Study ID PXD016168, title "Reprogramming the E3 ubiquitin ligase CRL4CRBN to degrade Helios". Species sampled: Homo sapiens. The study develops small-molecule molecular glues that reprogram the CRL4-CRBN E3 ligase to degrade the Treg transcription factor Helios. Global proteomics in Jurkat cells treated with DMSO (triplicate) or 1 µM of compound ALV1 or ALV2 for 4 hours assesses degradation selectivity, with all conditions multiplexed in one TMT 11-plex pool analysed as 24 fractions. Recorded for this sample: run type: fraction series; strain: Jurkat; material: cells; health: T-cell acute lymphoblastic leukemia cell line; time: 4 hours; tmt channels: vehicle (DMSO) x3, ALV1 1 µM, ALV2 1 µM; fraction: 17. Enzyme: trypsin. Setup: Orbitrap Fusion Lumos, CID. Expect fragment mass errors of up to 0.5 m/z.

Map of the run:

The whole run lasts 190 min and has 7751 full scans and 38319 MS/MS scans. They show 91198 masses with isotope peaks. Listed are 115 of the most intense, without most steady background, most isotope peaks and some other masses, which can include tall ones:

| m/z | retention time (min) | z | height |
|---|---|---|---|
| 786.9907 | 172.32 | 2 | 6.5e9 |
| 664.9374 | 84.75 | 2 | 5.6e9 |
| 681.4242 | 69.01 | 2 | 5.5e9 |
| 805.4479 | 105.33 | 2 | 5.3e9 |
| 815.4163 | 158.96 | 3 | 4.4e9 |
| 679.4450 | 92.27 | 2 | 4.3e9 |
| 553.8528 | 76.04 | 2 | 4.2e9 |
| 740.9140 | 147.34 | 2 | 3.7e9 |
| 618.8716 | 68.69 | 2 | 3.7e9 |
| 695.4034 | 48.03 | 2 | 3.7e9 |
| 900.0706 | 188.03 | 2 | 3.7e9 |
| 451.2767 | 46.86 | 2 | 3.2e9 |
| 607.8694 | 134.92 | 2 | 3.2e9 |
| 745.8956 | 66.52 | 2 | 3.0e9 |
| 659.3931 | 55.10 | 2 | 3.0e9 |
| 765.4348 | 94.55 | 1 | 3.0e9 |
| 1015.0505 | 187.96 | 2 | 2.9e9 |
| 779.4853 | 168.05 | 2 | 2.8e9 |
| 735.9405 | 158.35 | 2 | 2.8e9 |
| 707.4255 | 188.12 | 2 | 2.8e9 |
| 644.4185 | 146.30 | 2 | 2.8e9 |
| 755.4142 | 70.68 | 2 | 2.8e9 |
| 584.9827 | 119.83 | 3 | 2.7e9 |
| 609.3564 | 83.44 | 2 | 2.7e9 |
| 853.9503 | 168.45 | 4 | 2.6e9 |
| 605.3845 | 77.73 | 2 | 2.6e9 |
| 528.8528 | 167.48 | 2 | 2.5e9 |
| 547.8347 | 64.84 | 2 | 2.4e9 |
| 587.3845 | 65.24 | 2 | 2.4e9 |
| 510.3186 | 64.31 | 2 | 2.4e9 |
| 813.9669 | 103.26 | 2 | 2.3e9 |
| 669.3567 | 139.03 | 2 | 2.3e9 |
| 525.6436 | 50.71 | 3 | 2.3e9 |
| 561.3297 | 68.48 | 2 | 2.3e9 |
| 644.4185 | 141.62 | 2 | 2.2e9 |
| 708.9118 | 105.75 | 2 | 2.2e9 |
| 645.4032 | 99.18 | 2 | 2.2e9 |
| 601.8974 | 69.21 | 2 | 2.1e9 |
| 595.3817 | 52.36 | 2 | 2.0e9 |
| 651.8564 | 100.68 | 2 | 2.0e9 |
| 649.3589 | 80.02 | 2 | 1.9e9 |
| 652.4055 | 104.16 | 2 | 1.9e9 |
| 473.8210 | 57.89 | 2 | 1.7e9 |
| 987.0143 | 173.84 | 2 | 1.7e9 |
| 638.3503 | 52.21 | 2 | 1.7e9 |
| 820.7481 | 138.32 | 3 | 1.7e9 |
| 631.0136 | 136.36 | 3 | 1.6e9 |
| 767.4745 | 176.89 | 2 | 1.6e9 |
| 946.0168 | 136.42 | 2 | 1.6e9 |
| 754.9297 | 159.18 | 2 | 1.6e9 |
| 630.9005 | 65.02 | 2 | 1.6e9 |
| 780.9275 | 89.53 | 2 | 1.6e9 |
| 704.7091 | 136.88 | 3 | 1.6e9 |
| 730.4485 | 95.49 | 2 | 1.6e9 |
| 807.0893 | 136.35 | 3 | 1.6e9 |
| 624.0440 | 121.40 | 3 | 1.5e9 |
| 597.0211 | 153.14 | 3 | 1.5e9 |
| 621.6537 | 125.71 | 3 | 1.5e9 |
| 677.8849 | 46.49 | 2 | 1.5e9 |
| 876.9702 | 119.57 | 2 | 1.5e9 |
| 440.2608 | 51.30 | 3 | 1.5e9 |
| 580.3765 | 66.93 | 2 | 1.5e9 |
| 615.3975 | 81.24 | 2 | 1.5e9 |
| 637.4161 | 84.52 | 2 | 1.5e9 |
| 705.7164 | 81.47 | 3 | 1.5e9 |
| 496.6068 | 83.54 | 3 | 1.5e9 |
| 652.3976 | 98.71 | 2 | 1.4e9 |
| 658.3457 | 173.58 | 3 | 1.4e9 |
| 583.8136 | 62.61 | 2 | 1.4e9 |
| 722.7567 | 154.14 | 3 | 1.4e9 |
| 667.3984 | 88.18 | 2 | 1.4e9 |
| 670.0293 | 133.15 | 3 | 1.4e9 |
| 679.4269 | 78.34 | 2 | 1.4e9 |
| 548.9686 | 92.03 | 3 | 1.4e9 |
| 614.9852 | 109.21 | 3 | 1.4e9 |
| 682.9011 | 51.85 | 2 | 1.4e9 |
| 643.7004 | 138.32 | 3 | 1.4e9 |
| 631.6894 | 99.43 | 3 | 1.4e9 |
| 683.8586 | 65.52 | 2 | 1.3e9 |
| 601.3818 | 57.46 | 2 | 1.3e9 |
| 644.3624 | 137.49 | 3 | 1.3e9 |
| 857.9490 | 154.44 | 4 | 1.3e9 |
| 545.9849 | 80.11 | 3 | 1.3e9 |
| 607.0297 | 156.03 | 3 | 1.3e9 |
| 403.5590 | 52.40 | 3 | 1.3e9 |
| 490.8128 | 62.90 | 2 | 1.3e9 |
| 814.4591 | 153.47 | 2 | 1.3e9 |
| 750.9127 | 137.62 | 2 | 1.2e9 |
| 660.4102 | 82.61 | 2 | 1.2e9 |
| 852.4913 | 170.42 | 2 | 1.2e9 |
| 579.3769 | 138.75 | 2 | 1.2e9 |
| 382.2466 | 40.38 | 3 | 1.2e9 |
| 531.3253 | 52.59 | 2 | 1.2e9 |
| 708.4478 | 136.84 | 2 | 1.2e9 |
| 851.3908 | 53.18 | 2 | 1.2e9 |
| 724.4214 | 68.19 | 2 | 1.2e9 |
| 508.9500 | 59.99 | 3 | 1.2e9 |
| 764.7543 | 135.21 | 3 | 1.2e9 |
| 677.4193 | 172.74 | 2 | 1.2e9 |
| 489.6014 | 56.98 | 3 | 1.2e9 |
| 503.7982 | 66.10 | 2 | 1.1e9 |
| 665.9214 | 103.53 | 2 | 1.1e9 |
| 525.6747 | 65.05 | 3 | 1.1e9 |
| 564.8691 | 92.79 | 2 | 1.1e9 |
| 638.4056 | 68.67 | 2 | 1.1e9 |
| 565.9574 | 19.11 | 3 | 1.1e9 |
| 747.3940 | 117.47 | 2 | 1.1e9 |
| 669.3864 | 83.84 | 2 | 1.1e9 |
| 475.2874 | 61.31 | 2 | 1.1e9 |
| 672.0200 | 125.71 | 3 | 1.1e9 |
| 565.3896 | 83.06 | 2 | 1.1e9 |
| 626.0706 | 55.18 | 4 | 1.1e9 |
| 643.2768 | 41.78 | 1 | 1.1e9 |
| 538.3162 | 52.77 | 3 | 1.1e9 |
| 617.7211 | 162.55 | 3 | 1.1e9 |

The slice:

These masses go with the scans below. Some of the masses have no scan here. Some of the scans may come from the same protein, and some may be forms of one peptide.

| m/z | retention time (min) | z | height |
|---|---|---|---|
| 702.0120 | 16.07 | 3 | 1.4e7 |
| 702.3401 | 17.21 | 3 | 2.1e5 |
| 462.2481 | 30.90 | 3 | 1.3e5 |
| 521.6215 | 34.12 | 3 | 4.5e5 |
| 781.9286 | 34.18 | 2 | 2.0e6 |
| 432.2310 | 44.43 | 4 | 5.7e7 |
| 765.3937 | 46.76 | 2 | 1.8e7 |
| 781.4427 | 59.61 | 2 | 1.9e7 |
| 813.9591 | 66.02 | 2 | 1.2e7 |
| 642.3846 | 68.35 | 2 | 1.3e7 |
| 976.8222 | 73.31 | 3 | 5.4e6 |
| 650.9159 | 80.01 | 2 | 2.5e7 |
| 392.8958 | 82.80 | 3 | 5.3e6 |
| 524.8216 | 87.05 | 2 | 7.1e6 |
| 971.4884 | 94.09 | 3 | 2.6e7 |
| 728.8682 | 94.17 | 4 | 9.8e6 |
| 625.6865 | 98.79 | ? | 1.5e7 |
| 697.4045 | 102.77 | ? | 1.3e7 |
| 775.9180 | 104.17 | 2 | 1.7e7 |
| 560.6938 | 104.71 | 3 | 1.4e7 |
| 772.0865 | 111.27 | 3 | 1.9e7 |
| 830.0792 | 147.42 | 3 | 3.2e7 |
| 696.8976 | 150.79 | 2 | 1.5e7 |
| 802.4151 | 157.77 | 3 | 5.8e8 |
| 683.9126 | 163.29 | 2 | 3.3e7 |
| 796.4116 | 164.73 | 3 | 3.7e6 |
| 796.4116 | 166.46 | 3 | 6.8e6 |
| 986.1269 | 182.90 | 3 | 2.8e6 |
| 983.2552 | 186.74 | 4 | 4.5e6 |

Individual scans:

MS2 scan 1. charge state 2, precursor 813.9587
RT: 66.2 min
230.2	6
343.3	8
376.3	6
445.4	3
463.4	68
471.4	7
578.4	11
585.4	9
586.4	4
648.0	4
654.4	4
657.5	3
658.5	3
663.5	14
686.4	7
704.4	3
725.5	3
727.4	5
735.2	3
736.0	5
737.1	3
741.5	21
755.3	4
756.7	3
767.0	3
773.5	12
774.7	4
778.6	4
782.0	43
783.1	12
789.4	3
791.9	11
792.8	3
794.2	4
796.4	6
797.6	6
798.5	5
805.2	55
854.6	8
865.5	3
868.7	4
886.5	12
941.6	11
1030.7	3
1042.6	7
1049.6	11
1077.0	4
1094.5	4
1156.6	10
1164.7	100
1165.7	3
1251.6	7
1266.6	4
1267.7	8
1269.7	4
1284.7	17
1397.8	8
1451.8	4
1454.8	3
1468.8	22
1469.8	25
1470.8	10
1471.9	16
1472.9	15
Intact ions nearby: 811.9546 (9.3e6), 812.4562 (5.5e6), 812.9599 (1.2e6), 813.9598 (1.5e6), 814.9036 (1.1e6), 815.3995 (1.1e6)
Match: (+229.16)-LQNTSLYDSK(+229.16)
Chance of being right: 99%
Competing matches: none
Fragment annotation: 343.3 b1; 376.3 y1; 445.4 y2-H2O; 463.4 y2; 471.4 b2; 578.4 y3; 585.4 b3; 586.4 b3 iso1; 658.5 a4; 686.4 b4; 741.5 y4; 773.5 b5; 805.2 prec-H2O^2+; 854.6 y5; 868.7 b6-H2O; 886.5 b6; 941.6 y6; 1042.6 y7; 1049.6 b7; 1156.6 y8; 1164.7 b8; 1165.7 b8 iso1; 1251.6 b9; 1266.6 y9-H2O; 1267.7 y9-NH3; 1284.7 y9

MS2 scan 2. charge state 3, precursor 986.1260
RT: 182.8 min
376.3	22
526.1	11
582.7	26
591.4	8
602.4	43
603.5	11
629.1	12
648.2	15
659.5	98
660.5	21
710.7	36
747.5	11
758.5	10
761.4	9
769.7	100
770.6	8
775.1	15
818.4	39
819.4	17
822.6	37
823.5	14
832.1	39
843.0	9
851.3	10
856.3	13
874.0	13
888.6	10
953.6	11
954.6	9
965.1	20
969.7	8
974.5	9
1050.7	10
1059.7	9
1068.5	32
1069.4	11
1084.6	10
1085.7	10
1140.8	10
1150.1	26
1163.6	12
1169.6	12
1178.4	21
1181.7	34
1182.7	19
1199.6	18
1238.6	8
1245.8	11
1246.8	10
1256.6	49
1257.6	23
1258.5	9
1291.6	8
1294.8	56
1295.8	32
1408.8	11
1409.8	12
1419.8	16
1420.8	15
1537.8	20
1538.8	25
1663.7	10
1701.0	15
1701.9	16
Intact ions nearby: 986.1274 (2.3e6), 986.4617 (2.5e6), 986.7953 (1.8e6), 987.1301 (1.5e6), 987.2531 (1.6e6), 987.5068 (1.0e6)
Match: (+229.16)-C(+57.02)VEEAYSLLNEYGDDM(+15.99)YGPEK(+229.16)
Chance of being right: 99%
Competing matches: none
Fragment annotation: 376.3 y1; 602.4 y3; 603.5 y3 iso1; 629.1 y9^2+; 659.5 y4; 660.5 y4 iso1; 710.7 y10^2+; 747.5 b4; 769.7 b11^2+; 775.1 y11^2+; 818.4 b5; 819.4 b5 iso1; 822.6 y5; 823.5 y5 iso1; 832.1 y12^2+; 851.3 b12^2+; 888.6 y13^2+; 969.7 y6; 1084.6 y7; 1163.6 b8-H2O; 1178.4 b18^2+; 1181.7 b8; 1182.7 b8 iso1; 1199.6 y8; 1238.6 y9-H2O; 1256.6 y9; 1257.6 y9 iso1; 1294.8 b9; 1295.8 b9 iso1; 1408.8 b10; 1409.8 b10 iso1; 1419.8 y10; 1420.8 y10 iso1; 1537.8 b11; 1701.0 b12; 1701.9 b12 iso1

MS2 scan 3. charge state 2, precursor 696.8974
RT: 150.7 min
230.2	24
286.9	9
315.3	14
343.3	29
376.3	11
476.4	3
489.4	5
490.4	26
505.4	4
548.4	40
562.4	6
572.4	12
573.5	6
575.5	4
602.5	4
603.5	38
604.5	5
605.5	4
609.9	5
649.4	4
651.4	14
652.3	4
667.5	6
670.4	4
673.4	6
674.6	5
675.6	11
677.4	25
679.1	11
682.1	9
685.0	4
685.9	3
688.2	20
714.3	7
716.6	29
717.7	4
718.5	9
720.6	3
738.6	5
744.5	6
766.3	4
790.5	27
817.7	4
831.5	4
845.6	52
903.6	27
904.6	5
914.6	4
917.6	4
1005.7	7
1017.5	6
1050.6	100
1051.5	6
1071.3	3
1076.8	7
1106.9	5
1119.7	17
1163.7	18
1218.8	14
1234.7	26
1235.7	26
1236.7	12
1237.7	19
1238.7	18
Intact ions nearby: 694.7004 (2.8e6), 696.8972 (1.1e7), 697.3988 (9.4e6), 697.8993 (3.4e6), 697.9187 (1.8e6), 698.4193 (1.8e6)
Match: (+229.16)-IFLLEC(+57.02)NVR
Chance of being right: 99%
Competing matches: none
Fragment annotation: 315.3 a1; 343.3 b1; 490.4 b2; 548.4 y4; 575.5 a3; 603.5 b3; 604.5 b3 iso1; 677.4 y5; 688.2 prec-H2O^2+; 716.6 b4; 717.7 b4 iso1; 790.5 y6; 817.7 a5; 845.6 b5; 903.6 y7; 904.6 y7 iso1; 1005.7 b6; 1050.6 y8; 1051.5 y8 iso1; 1119.7 b7; 1218.8 b8

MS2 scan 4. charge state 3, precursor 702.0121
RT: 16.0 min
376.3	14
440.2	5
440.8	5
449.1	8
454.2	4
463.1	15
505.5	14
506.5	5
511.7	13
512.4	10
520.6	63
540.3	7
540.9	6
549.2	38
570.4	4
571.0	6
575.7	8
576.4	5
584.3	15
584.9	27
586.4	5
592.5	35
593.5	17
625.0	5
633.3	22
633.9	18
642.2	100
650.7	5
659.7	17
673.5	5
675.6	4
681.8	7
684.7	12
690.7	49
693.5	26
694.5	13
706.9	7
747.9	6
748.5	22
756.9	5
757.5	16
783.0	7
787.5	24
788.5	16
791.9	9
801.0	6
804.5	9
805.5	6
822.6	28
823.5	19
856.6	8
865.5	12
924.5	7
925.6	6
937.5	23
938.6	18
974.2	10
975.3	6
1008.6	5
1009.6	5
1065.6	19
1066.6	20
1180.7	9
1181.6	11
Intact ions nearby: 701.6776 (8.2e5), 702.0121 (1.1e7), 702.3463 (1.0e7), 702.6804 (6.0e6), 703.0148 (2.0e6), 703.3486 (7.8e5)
Match: (+229.16)-ELNSNHDGADETSEK(+229.16)
Chance of being right: 99%
Competing matches: none
Fragment annotation: 376.3 y1; 463.1 b6^2+; 505.5 y2; 506.5 y2 iso1; 520.6 b7^2+; 549.2 b8^2+; 584.3 b9^2+; 586.4 b3; 592.5 y3; 593.5 y3 iso1; 642.2 b10^2+; 659.7 y10^2+; 673.5 b4; 693.5 y4; 694.5 y4 iso1; 747.9 b12-H2O^2+; 756.9 b12^2+; 787.5 b5; 804.5 y5-H2O; 822.6 y5; 823.5 y5 iso1; 924.5 b6; 937.5 y6; 1008.6 y7; 1065.6 y8; 1180.7 y9

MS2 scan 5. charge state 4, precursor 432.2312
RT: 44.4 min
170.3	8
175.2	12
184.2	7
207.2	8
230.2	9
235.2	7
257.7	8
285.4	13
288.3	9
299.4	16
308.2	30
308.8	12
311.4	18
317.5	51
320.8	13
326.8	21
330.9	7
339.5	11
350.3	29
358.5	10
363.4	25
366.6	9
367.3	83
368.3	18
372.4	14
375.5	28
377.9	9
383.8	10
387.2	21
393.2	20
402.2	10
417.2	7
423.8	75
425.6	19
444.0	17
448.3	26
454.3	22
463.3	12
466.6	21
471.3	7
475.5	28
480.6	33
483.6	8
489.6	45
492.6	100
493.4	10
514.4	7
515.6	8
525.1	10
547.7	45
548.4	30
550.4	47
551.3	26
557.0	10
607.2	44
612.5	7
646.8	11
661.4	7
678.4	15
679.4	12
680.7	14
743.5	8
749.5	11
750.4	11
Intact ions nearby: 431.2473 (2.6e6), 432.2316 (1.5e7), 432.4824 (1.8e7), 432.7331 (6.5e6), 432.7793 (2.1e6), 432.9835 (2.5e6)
Match: (+229.16)-HFTQPHAQDFLR
Chance of being right: 99%
Competing matches: none
Fragment annotation: 175.2 y1; 184.2 b1^2+; 257.7 b2^2+; 288.3 y2; 308.2 b3^2+; 367.3 b1; 368.3 b1 iso1; 372.4 b4^2+; 375.5 y6^2+; 417.2 y3-H2O; 444.0 y7^2+; 480.6 b10^3+ or b6-H2O^2+; 489.6 b6^2+; 492.6 y8^2+; 514.4 b2; 525.1 b7^2+; 550.4 y4; 607.2 y10^2+; 661.4 y5-NH3; 678.4 y5; 680.7 y11^2+; 743.5 b4; 749.5 y6

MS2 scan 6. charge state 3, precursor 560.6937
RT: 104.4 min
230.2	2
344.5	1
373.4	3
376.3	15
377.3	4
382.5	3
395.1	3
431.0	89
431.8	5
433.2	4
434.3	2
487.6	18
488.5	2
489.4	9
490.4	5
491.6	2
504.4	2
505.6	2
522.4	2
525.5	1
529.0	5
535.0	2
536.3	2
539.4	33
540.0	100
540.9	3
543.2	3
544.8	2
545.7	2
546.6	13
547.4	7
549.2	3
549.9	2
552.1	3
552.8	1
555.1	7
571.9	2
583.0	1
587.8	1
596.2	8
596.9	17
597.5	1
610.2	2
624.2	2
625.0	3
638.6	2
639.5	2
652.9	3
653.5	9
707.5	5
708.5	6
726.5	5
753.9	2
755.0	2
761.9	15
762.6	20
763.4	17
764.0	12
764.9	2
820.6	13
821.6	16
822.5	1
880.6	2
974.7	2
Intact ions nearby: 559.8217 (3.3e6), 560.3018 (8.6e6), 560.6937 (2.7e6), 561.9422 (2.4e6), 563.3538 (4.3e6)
Match: (+229.16)-K(+229.16)TGDLFAIK(+229.16)
Chance of being right: 99%
Competing matches: none
Fragment annotation: 373.4 b3^2+; 376.3 y1; 377.3 y1 iso1; 431.0 b4^2+; 487.6 b5^2+; 489.4 y2; 596.2 b7^2+; 652.9 b8^2+; 707.5 y4; 820.6 y5

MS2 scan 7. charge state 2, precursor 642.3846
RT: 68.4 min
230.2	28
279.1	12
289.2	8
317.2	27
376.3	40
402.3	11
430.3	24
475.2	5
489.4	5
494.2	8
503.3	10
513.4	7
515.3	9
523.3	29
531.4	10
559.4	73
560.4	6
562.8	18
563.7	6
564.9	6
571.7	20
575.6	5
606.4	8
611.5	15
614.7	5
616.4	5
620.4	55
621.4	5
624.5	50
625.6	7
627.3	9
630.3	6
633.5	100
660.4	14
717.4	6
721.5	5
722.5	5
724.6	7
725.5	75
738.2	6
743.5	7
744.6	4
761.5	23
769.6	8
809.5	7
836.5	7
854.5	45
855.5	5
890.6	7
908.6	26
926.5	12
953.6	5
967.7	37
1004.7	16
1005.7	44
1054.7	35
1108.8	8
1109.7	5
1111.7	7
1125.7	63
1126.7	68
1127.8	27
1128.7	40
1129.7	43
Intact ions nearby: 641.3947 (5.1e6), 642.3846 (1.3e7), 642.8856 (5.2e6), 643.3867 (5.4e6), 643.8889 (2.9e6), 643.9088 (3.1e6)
Match: (+229.16)-SLETTFK(+229.16)
Chance of being right: 99%
Competing matches: none
Fragment annotation: 289.2 a1; 317.2 b1; 376.3 y1; 402.3 a2; 430.3 b2; 523.3 y2; 531.4 a3; 559.4 b3; 560.4 b3 iso1; 606.4 y3-H2O; 624.5 y3; 625.6 y3 iso1; 633.5 prec-H2O^2+; 660.4 b4; 725.5 y4; 743.5 b5-H2O; 744.6 b5-H2O iso1; 761.5 b5; 836.5 y5-H2O; 854.5 y5; 855.5 y5 iso1; 890.6 b6-H2O; 908.6 b6; 967.7 y6

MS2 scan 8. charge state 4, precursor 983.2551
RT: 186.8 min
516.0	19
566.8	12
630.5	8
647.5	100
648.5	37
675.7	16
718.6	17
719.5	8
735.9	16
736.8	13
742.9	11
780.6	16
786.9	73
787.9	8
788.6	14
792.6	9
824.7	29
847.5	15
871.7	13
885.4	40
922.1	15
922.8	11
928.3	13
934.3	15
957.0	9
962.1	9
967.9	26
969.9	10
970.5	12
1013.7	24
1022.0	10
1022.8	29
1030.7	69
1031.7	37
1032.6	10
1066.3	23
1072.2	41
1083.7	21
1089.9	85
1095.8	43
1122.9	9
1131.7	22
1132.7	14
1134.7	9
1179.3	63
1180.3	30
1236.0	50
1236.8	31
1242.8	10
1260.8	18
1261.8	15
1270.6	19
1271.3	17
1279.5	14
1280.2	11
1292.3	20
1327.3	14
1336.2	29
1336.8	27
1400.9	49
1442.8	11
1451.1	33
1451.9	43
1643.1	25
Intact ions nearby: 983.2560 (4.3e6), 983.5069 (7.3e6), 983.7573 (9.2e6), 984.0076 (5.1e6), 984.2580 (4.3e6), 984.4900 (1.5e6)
Match: (+229.16)-EQFMENHNPINSATSISNIISIETPNTAPSSK(+229.16)
Chance of being right: 90%
Competing matches: none
Fragment annotation: 516.0 y8^2+; 630.5 b8^2+ or y4-NH3; 647.5 y4; 648.5 y4 iso1; 718.6 y5; 719.5 y5 iso1; 792.6 b11^2+; 871.7 b13^2+; 922.1 b14^2+; 1022.0 b16^2+; 1030.7 y8; 1031.7 y8 iso1; 1122.9 b18^2+; 1131.7 y9; 1132.7 y9 iso1; 1179.3 b19^2+; 1236.0 b20^2+; 1260.8 y10; 1261.8 y10 iso1; 1442.8 y12-H2O; 1451.1 b24^2+

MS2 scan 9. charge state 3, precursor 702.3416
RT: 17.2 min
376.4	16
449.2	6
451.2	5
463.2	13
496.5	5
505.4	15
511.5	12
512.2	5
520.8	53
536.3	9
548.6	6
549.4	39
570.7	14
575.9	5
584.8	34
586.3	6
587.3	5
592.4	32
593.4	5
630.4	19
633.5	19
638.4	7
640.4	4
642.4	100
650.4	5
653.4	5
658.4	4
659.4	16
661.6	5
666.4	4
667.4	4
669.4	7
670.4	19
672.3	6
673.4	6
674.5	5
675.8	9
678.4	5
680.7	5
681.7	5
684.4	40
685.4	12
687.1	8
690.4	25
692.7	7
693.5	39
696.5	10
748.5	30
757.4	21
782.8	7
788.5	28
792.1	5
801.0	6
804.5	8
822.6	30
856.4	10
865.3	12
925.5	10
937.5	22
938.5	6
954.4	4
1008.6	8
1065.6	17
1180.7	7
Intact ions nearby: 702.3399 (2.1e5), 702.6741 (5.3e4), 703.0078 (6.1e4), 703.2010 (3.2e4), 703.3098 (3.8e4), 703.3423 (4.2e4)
Relative to scan 4, this peptide measures about 0.99 Da heavier. Shared peaks include that scan's y3, y4, y5, y6, y7, y8, y9 and y10^2+.
Match: (+229.16)-ELNSN(+0.98)HDGADETSEK(+229.16)
Chance of being right: 55%
Competing matches: (+229.16)-ELN(+0.98)SNHDGADETSEK(+229.16) (40%)
Fragment annotation (top candidate): 376.4 y1; 463.2 b6^2+; 505.4 y2; 520.8 b7^2+; 549.4 b8^2+; 584.8 b9^2+; 586.3 b3; 592.4 y3; 593.4 y3 iso1; 633.5 b10-H2O^2+; 642.4 b10^2+; 659.4 y10^2+; 673.4 b4; 693.5 y4; 696.5 prec-H2O^3+; 748.5 b12-H2O^2+; 757.4 b12^2+; 788.5 b5; 801.0 b13^2+; 804.5 y5-H2O; 822.6 y5; 925.5 b6; 937.5 y6; 938.5 y6 iso1; 1008.6 y7; 1065.6 y8; 1180.7 y9

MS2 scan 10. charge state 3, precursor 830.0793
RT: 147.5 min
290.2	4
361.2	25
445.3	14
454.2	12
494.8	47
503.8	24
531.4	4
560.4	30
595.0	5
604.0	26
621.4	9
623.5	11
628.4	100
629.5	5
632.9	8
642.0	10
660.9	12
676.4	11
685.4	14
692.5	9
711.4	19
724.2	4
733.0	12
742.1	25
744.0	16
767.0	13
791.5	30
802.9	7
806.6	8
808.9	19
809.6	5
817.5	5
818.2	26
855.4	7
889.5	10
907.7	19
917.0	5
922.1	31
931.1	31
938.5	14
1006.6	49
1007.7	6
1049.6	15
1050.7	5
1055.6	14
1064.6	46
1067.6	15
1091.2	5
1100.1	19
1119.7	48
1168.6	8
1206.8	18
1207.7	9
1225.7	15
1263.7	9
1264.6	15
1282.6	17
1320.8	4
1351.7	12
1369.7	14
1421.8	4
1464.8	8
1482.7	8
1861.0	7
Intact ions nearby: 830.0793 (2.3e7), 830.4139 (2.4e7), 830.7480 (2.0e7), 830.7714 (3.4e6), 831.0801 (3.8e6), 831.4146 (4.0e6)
Match: (+229.16)-MLANHALSTPHC(+57.02)AC(+57.02)SPAPAPR
Chance of being right: 30%
Competing matches: something else (70%)
Fragment annotation: 361.2 b1; 503.8 y14^3+; 660.9 y12^2+; 711.4 y13^2+; 808.9 b13-NH3^2+ or b13-H2O^2+; 817.5 b13^2+; 855.4 y8; 1049.6 b8-H2O; 1050.7 b8-H2O iso1; 1055.6 y20-H2O^2+; 1064.6 y20^2+; 1067.6 b8; 1100.1 b19-H2O^2+; 1168.6 b9; 1320.8 y12; 1421.8 y13

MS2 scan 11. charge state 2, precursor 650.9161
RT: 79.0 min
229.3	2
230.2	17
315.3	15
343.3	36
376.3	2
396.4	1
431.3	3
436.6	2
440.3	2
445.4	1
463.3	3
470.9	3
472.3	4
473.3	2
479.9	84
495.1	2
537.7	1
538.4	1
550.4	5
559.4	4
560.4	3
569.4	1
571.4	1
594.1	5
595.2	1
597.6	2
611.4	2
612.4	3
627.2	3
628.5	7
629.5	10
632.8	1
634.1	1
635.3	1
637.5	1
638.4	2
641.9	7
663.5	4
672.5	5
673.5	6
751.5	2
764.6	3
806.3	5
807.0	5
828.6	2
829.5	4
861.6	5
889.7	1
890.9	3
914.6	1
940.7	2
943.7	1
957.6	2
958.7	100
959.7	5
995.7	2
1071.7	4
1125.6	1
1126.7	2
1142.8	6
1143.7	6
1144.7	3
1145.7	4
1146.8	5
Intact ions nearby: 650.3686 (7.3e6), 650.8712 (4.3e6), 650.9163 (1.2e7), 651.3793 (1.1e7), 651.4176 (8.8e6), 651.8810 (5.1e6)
Match: (+229.16)-LPPTLSSK(+229.16)
Chance of being right: 99%
Competing matches: none
Fragment annotation: 315.3 a1; 343.3 b1; 376.3 y1; 431.3 y6^2+; 463.3 y2; 479.9 y7^2+; 550.4 y3; 638.4 b4; 641.9 prec-H2O^2+; 663.5 y4; 751.5 b5; 764.6 y5; 861.6 y6; 958.7 y7; 959.7 y7 iso1

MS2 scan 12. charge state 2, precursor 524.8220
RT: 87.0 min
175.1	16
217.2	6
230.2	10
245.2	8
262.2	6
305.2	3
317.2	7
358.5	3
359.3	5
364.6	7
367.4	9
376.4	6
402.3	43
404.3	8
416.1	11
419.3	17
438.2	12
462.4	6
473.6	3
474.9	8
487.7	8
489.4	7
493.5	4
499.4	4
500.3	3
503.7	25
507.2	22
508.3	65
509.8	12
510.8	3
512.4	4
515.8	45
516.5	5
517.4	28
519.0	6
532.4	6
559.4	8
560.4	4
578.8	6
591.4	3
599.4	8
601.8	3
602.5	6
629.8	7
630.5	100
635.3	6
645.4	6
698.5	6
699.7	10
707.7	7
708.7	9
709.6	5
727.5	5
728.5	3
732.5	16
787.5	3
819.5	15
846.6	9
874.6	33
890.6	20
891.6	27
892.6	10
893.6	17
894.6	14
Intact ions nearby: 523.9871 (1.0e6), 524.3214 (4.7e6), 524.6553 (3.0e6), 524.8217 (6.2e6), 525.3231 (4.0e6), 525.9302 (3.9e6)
Match: (+229.16)-SSIIPFR
Chance of being right: 99%
Competing matches: none
Fragment annotation: 175.1 y1; 305.2 y2-NH3; 317.2 b1; 376.4 a2; 402.3 y3-NH3; 404.3 b2; 419.3 y3; 489.4 a3; 499.4 b3-H2O; 515.8 prec-H2O^2+; 517.4 b3; 532.4 y4; 602.5 a4; 630.5 b4; 645.4 y5; 727.5 b5; 732.5 y6; 846.6 a6; 874.6 b6

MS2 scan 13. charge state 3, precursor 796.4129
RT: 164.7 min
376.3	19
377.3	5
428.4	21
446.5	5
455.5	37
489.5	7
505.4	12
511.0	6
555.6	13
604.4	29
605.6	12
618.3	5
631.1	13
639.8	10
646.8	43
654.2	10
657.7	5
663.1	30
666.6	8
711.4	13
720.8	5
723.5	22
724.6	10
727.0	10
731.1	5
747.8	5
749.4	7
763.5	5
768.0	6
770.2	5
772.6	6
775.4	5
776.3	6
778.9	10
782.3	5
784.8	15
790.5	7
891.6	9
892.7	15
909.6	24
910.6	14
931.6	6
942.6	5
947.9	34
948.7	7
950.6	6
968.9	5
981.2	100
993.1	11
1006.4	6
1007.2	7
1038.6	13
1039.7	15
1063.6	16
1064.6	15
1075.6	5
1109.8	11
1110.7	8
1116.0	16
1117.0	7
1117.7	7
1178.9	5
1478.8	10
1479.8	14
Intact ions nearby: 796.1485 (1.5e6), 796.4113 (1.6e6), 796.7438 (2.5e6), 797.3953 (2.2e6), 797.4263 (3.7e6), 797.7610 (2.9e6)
Match: (+229.16)-FGAVWTGDNTAEWD(-18.01)HLK(+229.16)
Chance of being right: 85%
Competing matches: something else (15%)
Fragment annotation: 376.3 y1; 377.3 b1; 455.5 y5^2+; 489.5 y2; 505.4 b3; 555.6 y7^2+; 604.4 b4; 605.6 b4 iso1; 631.1 b10-H2O^2+; 639.8 b10^2+; 663.1 y9^2+; 711.4 y10-H2O^2+; 723.5 y4; 724.6 y4 iso1; 731.1 b12-H2O^2+; 790.5 b5; 891.6 b6; 892.7 y13^2+; 909.6 y5; 910.6 y5 iso1; 1038.6 y6; 1063.6 b8; 1109.8 y7; 1110.7 y7 iso1; 1478.8 b12

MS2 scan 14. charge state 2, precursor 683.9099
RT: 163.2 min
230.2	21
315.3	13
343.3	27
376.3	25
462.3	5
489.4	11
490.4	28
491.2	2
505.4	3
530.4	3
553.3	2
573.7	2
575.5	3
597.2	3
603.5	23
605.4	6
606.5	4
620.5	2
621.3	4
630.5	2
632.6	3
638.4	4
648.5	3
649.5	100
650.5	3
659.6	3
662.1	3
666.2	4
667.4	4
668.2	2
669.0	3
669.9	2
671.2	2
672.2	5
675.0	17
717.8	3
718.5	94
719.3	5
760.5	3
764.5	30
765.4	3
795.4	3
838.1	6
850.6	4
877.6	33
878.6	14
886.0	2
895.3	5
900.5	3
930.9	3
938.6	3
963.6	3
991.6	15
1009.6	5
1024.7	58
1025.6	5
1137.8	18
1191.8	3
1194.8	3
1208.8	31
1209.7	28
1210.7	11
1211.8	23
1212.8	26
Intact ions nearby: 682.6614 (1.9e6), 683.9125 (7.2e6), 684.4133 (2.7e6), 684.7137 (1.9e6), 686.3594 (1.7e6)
Match: (+229.16)-LFLDC(+57.02)LK(+229.16)
Chance of being right: 99%
Competing matches: none
Fragment annotation: 315.3 a1; 343.3 b1; 376.3 y1; 462.3 a2; 489.4 y2; 490.4 b2; 491.2 b2 iso1; 575.5 a3; 603.5 b3; 649.5 y3; 650.5 y3 iso1; 675.0 prec-H2O^2+; 718.5 b4; 764.5 y4; 765.4 y4 iso1; 850.6 a5; 877.6 y5; 878.6 b5; 963.6 a6; 991.6 b6; 1024.7 y6; 1025.6 y6 iso1

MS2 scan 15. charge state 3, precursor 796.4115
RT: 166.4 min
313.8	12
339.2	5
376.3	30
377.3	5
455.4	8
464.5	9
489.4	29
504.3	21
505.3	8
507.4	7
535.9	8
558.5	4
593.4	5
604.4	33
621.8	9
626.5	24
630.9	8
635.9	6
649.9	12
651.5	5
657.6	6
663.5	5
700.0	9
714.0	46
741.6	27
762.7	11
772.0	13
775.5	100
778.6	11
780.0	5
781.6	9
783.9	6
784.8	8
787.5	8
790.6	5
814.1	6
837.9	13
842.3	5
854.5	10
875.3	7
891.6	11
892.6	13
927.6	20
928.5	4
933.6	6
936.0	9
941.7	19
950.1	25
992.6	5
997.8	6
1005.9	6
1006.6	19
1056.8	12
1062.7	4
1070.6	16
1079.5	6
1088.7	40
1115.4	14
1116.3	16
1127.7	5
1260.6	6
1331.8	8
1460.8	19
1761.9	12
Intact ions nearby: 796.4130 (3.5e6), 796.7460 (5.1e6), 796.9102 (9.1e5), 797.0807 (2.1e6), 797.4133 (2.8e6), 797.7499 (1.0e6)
Match: (+229.16)-FGAVWTGD(-18.01)NTAEWDHLK(+229.16)
Chance of being right: 45%
Competing matches: (+229.16)-FGAVWTGDNT(-18.01)AEWDHLK(+229.16) (35%); (+229.16)-FGAVWT(-18.01)GDNTAEWDHLK(+229.16) (5%); something else (15%)
Fragment annotation (top candidate): 313.8 y3^2+; 376.3 y1; 377.3 b1; 464.5 y5^2+; 489.4 y2; 604.4 b4; 626.5 y3; 630.9 b10^2+; 657.6 b11-H2O^2+; 741.6 y4; 790.6 b5; 891.6 b6; 892.6 y13^2+; 927.6 y5; 928.5 y5 iso1; 950.1 b15^2+; 1005.9 y16^2+; 1056.8 y6; 1127.7 y7; 1260.6 b10; 1331.8 b11; 1460.8 b12; 1761.9 b14

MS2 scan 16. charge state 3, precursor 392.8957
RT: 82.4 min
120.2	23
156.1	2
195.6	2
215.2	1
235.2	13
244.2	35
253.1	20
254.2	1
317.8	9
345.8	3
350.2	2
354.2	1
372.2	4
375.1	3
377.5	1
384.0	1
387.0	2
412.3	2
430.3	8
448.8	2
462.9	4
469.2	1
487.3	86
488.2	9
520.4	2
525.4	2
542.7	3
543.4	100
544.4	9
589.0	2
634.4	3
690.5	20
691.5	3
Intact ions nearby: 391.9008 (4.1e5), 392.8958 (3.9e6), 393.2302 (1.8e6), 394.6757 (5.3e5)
Match: (+229.16)-LSLFPHPH
Chance of being right: 99%
Competing matches: none
Fragment annotation: 120.2 immonium F; 156.1 y1; 235.2 y2-H2O; 244.2 y4^2+; 253.1 y2; 317.8 y5^2+; 345.8 b4^2+; 372.2 y3-H2O; 387.0 prec-H2O^3+; 412.3 b2-H2O; 430.3 b2; 462.9 b6^2+; 487.3 y4; 488.2 y4 iso1; 525.4 b3-H2O; 543.4 b3; 544.4 b3 iso1; 634.4 y5; 690.5 b4; 691.5 b4 iso1

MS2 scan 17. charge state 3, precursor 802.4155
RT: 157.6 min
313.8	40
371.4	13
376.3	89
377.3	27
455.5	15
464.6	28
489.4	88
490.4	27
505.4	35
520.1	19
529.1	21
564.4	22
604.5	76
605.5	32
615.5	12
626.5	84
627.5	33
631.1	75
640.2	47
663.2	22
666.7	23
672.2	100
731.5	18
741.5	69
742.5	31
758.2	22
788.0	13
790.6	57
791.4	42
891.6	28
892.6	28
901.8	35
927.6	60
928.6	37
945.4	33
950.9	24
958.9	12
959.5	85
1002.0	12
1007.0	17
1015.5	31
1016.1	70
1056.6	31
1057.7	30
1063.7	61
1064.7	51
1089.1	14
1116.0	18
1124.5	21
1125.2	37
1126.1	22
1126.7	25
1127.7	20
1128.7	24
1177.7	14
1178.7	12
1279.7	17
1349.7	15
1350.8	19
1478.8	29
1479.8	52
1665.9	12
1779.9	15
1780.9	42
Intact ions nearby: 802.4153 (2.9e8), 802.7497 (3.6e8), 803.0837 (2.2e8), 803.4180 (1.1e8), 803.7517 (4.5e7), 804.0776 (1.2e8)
Against scan 13, the neutral mass is about 18.01 Da heavier. Recurring here: that scan's b4, b5, b6, b8, b10^2+, b12, y1 and y2. Shifted by that mass, divided by the ion's charge: scan 13's y4 to 741.5, y5 to 927.6, y5^2+ to 464.6, y6 to 1056.6, y7^2+ to 564.4.
Match: (+229.16)-FGAVWTGDNTAEWDHLK(+229.16)
Chance of being right: 99%
Competing matches: none
Fragment annotation: 313.8 y3^2+; 371.4 y4^2+; 376.3 y1; 464.6 y5^2+; 489.4 y2; 490.4 y2 iso1; 505.4 b3; 529.1 y6^2+; 564.4 y7^2+; 604.5 b4; 605.5 b4 iso1; 626.5 y3; 627.5 y3 iso1; 631.1 b10-H2O^2+; 640.2 b10^2+; 666.7 b11-H2O^2+; 672.2 y9^2+; 741.5 y4; 742.5 y4 iso1; 758.2 y11^2+; 790.6 b5; 891.6 b6; 901.8 y13^2+; 927.6 y5; 928.6 y5 iso1; 950.9 y14^2+; 958.9 b15^2+; 1015.5 b16^2+ or y16^2+; 1056.6 y6; 1063.7 b8; 1064.7 b8 iso1; 1177.7 b9; 1178.7 b9 iso1; 1349.7 b11; 1478.8 b12; 1779.9 b14

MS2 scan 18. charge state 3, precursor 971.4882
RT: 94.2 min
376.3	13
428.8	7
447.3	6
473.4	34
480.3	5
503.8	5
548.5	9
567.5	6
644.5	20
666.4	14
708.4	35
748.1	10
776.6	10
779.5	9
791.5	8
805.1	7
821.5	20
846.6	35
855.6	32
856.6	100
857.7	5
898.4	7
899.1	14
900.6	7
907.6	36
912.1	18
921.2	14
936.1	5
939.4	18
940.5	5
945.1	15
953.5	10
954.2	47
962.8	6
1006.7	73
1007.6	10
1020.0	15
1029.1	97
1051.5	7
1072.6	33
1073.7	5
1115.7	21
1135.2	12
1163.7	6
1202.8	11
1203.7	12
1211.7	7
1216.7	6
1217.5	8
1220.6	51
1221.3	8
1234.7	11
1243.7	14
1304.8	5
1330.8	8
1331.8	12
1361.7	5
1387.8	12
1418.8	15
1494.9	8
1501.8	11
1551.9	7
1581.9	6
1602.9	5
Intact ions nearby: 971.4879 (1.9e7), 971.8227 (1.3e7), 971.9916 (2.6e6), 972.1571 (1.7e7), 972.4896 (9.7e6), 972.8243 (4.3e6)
Match: (+229.16)-HISPDQVPVEYGGTMTDPDGNPK(+229.16)
Chance of being right: 99%
Competing matches: none
Fragment annotation: 376.3 y1; 428.8 y6^2+; 473.4 y2; 480.3 b2; 503.8 b7^2+; 567.5 b3; 644.5 y4; 666.4 b10^2+; 748.1 b11^2+; 776.6 b12^2+; 779.5 b5; 791.5 y13^2+; 805.1 b13^2+; 846.6 b14-H2O^2+; 855.6 b14^2+; 856.6 y6; 857.7 y6 iso1; 907.6 b6; 912.1 b15-H2O^2+; 921.2 b15^2+; 945.1 y16-H2O^2+; 954.2 y16^2+; 962.8 b16-H2O^2+; 1006.7 b7; 1007.6 b7 iso1; 1020.0 b17-H2O^2+; 1029.1 b17^2+; 1072.6 y8; 1073.7 y8 iso1; 1135.2 b19^2+; 1163.7 b20^2+; 1202.8 b9; 1203.7 y9; 1211.7 b21-H2O^2+; 1220.6 b21^2+; 1304.8 y10; 1331.8 b10; 1361.7 y11; 1418.8 y12; 1494.9 b11; 1551.9 b12; 1581.9 y13

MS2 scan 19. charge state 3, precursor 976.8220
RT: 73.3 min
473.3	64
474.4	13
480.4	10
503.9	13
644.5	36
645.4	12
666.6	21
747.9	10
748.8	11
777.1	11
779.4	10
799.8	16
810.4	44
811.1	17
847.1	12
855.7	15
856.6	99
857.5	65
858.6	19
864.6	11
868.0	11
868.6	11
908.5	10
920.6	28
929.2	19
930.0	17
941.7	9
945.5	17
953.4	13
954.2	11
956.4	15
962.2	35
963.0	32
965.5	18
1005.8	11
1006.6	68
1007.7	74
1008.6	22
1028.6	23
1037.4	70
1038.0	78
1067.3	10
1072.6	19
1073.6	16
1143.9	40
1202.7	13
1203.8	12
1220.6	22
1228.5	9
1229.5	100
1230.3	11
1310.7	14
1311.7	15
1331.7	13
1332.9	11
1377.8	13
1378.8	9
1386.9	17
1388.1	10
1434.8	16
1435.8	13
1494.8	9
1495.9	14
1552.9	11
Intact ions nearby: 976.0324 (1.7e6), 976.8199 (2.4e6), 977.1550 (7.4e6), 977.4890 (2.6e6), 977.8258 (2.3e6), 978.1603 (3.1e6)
Relative to scan 18, this peptide measures about 16.00 Da heavier. Recurring here: that scan's b10^2+, b11, b11^2+, b14^2+, y2, y4, y6 and y8. Moved by the same mass, divided by the ion's charge: that scan's b15^2+ to 929.2, b17^2+ to 1037.4, b21^2+ to 1228.5, y11 to 1377.8, y12 to 1434.8.
Match: (+229.16)-HISPDQVPVEYGGTM(+15.99)TDPDGNPK(+229.16)
Chance of being right: 99%
Competing matches: none
Fragment annotation: 473.3 y2; 474.4 y2 iso1; 480.4 b2; 503.9 b7^2+; 644.5 y4; 645.4 y4 iso1; 666.6 b10^2+; 747.9 b11^2+; 779.4 b5; 799.8 y13^2+; 855.7 b14^2+; 856.6 y6; 857.5 y6 iso1; 929.2 b15^2+; 962.2 y16^2+; 1006.6 b7; 1037.4 b17^2+; 1072.6 y8; 1073.6 y8 iso1; 1202.7 b9; 1228.5 b21^2+; 1331.7 b10; 1332.9 b10 iso1; 1377.8 y11; 1378.8 y11 iso1; 1434.8 y12; 1435.8 y12 iso1; 1494.8 b11

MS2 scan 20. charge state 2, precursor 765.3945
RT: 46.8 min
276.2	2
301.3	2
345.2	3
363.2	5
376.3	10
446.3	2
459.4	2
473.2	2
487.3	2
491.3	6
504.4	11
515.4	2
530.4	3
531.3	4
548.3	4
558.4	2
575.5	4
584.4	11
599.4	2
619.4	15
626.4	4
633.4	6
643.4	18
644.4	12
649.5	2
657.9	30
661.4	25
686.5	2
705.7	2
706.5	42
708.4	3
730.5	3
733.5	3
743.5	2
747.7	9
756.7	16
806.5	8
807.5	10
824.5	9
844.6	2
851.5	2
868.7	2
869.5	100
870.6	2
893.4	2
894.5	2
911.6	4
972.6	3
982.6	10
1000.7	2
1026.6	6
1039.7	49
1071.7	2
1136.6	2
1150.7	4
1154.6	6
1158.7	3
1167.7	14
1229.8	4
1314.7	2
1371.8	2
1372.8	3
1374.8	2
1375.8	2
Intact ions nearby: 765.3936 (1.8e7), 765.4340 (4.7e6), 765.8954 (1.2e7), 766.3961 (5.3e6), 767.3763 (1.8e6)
Match: NTFQGIYSDQK(+229.16)
Chance of being right: 99%
Competing matches: none
Fragment annotation: 345.2 b3-H2O; 363.2 b3; 376.3 y1; 473.2 b4-H2O; 491.3 b4; 504.4 y2; 530.4 b5-H2O; 531.3 b5-NH3; 548.3 b5; 584.4 y8^2+; 619.4 y3; 633.4 a6; 643.4 b6-H2O; 657.9 y9^2+; 661.4 b6; 706.5 y4; 708.4 y10^2+; 756.7 prec-H2O^2+; 806.5 b7-H2O; 807.5 b7-NH3; 824.5 b7; 851.5 y5-H2O; 869.5 y5; 870.6 y5 iso1; 893.4 b8-H2O; 894.5 b8-NH3; 911.6 b8; 982.6 y6; 1026.6 b9; 1039.7 y7; 1136.6 b10-H2O; 1150.7 y8-NH3; 1154.6 b10; 1167.7 y8; 1314.7 y9

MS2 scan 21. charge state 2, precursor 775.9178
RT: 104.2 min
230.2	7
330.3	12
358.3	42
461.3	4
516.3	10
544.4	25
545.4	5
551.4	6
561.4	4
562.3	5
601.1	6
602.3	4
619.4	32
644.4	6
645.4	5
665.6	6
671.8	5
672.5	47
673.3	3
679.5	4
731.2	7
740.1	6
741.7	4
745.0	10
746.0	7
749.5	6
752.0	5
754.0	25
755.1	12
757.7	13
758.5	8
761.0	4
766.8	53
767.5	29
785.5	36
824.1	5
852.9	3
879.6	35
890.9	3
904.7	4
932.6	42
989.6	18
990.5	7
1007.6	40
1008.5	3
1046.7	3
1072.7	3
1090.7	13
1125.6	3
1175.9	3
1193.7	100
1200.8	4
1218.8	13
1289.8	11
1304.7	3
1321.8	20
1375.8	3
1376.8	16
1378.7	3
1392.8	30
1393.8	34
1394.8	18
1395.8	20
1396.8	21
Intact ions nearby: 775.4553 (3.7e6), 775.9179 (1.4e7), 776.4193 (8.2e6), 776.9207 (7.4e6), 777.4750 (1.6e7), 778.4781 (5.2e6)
Match: (+229.16)-QWQLFGTQASR
Chance of being right: 99%
Competing matches: none
Fragment annotation: 330.3 a1; 358.3 b1; 461.3 y4; 516.3 a2; 544.4 b2; 562.3 y5; 619.4 y6; 644.4 a3; 672.5 b3; 749.5 y7-NH3; 766.8 prec-H2O^2+; 785.5 b4; 879.6 y8; 904.7 a5; 932.6 b5; 989.6 b6; 1007.6 y9; 1008.5 y9 iso1; 1072.7 b7-H2O; 1090.7 b7; 1193.7 y10; 1200.8 b8-H2O; 1218.8 b8; 1289.8 b9; 1376.8 b10

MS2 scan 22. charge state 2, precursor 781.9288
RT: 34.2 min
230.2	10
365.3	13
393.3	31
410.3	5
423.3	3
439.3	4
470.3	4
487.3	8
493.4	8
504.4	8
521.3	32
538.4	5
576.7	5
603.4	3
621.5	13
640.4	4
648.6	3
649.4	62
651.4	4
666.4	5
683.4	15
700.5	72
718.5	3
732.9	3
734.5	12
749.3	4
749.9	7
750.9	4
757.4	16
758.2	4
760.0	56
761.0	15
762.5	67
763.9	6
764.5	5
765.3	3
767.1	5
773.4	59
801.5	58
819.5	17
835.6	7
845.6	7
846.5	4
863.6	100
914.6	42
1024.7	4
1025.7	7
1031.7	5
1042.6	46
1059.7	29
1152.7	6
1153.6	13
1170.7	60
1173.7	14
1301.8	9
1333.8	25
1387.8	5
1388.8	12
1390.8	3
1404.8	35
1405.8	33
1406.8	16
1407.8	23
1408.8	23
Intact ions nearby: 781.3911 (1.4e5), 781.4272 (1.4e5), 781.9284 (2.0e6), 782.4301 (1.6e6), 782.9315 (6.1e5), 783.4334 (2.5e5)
Match: (+229.16)-YQQITPVNQSR
Chance of being right: 99%
Competing matches: none
Fragment annotation: 365.3 a1; 393.3 b1; 487.3 y4-NH3; 493.4 a2; 504.4 y4 or b2-NH3; 521.3 b2; 603.4 y5; 621.5 a3; 649.4 b3; 683.4 y6-NH3; 700.5 y6; 734.5 a4; 762.5 b4; 773.4 prec-H2O^2+; 801.5 y7; 835.6 a5; 845.6 b5-H2O; 863.6 b5; 914.6 y8; 1024.7 y9-H2O; 1025.7 y9-NH3; 1031.7 a7; 1042.6 y9; 1059.7 b7; 1152.7 y10-H2O; 1153.6 y10-NH3; 1170.7 y10; 1173.7 b8; 1301.8 b9; 1388.8 b10

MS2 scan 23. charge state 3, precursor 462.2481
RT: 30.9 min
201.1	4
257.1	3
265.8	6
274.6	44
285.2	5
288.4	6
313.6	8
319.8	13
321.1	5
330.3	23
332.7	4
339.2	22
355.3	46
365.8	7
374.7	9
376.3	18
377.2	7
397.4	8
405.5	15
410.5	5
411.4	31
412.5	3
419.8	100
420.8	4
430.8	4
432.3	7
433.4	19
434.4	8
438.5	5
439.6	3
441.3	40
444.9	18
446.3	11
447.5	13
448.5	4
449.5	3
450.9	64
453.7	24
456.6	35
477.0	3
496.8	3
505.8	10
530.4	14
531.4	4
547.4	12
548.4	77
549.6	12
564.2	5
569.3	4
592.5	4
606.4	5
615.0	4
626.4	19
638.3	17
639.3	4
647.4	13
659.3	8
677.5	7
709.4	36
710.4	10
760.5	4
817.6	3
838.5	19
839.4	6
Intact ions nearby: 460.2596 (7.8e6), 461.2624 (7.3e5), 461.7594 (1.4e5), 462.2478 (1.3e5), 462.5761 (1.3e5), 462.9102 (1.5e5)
Match: (+229.16)-M(+15.99)FNAENGK(+229.16)
Chance of being right: 99%
Competing matches: none
Fragment annotation: 319.8 b3^2+; 339.2 y4^2+; 355.3 b4^2+; 374.7 y5^2+; 376.3 y1; 419.8 b5^2+; 433.4 y2; 434.4 y2 iso1; 456.6 prec-H2O^3+; 530.4 y3-NH3; 531.4 y3-NH3 iso1; 547.4 y3; 638.3 b3; 639.3 b3 iso1; 709.4 b4; 710.4 b4 iso1; 838.5 b5; 839.4 b5 iso1

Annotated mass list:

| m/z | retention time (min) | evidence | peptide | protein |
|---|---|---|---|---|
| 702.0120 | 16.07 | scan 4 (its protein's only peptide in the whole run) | (+229.16)-ELNSNHDGADETSEK(+229.16) | SET (rests on one peptide) |
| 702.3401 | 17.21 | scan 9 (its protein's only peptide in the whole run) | (+229.16)-ELNSN(+0.98)HDGADETSEK(+229.16) (site uncertain) | SET (rests on one peptide) |
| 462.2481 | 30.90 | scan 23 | (+229.16)-M(+15.99)FNAENGK(+229.16) | TALDO1 |
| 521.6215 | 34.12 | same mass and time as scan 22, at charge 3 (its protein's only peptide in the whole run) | (+229.16)-YQQITPVNQSR | MAP3K20 (rests on one peptide) |
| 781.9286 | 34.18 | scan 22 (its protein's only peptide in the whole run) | (+229.16)-YQQITPVNQSR | MAP3K20 (rests on one peptide) |
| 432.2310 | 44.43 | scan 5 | (+229.16)-HFTQPHAQDFLR | ACSF3 |
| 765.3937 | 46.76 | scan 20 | NTFQGIYSDQK(+229.16) | USP24 |
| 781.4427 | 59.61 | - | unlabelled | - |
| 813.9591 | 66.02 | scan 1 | (+229.16)-LQNTSLYDSK(+229.16) | POT1 |
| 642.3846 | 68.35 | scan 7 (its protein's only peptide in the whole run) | (+229.16)-SLETTFK(+229.16) | BICRAL (rests on one peptide) |
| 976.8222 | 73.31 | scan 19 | (+229.16)-HISPDQVPVEYGGTM(+15.99)TDPDGNPK(+229.16) | SEC14L2 |
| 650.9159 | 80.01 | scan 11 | (+229.16)-LPPTLSSK(+229.16) | SLC4A1AP |
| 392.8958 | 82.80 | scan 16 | (+229.16)-LSLFPHPH | FHIP2A |
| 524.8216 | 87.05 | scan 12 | (+229.16)-SSIIPFR | ZER1 |
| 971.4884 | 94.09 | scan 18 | (+229.16)-HISPDQVPVEYGGTMTDPDGNPK(+229.16) | SEC14L2 |
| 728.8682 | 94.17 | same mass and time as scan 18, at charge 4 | (+229.16)-HISPDQVPVEYGGTMTDPDGNPK(+229.16) | SEC14L2 |
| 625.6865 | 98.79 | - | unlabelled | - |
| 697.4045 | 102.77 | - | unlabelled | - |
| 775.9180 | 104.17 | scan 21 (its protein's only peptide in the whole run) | (+229.16)-QWQLFGTQASR | CCDC85B (rests on one peptide) |
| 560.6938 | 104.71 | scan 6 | (+229.16)-K(+229.16)TGDLFAIK(+229.16) | TBK1 |
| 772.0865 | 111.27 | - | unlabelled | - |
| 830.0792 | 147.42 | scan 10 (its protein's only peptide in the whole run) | (+229.16)-MLANHALSTPHC(+57.02)AC(+57.02)SPAPAPR (only a guess) | RNF32-DT, if the peptide is right (rests on one peptide) |
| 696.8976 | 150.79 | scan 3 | (+229.16)-IFLLEC(+57.02)NVR | USP24 |
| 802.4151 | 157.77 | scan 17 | (+229.16)-FGAVWTGDNTAEWDHLK(+229.16) | GANAB |
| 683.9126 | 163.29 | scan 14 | (+229.16)-LFLDC(+57.02)LK(+229.16) | ZER1 |
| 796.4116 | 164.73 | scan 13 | (+229.16)-FGAVWTGDNTAEWD(-18.01)HLK(+229.16) | GANAB |
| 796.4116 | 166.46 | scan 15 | (+229.16)-FGAVWTGD(-18.01)NTAEWDHLK(+229.16) (site uncertain) | GANAB |
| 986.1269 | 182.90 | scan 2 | (+229.16)-C(+57.02)VEEAYSLLNEYGDDM(+15.99)YGPEK(+229.16) | THUMPD1 |
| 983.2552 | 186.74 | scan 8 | (+229.16)-EQFMENHNPINSATSISNIISIETPNTAPSSK(+229.16) | RWDD4 |

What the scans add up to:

- Scans 3 and 20: 2 peptides of Ubiquitin carboxyl-terminal hydrolase 24 (USP24, Q9UPU5). These scans cover residues 1800-1810 and 2224-2232 of its 2620 residues.
- Scans 12 and 14: 2 peptides of Protein zer-1 homolog (ZER1, Q7Z7L7). These scans cover residues 314-320 and 573-579 of its 766 residues.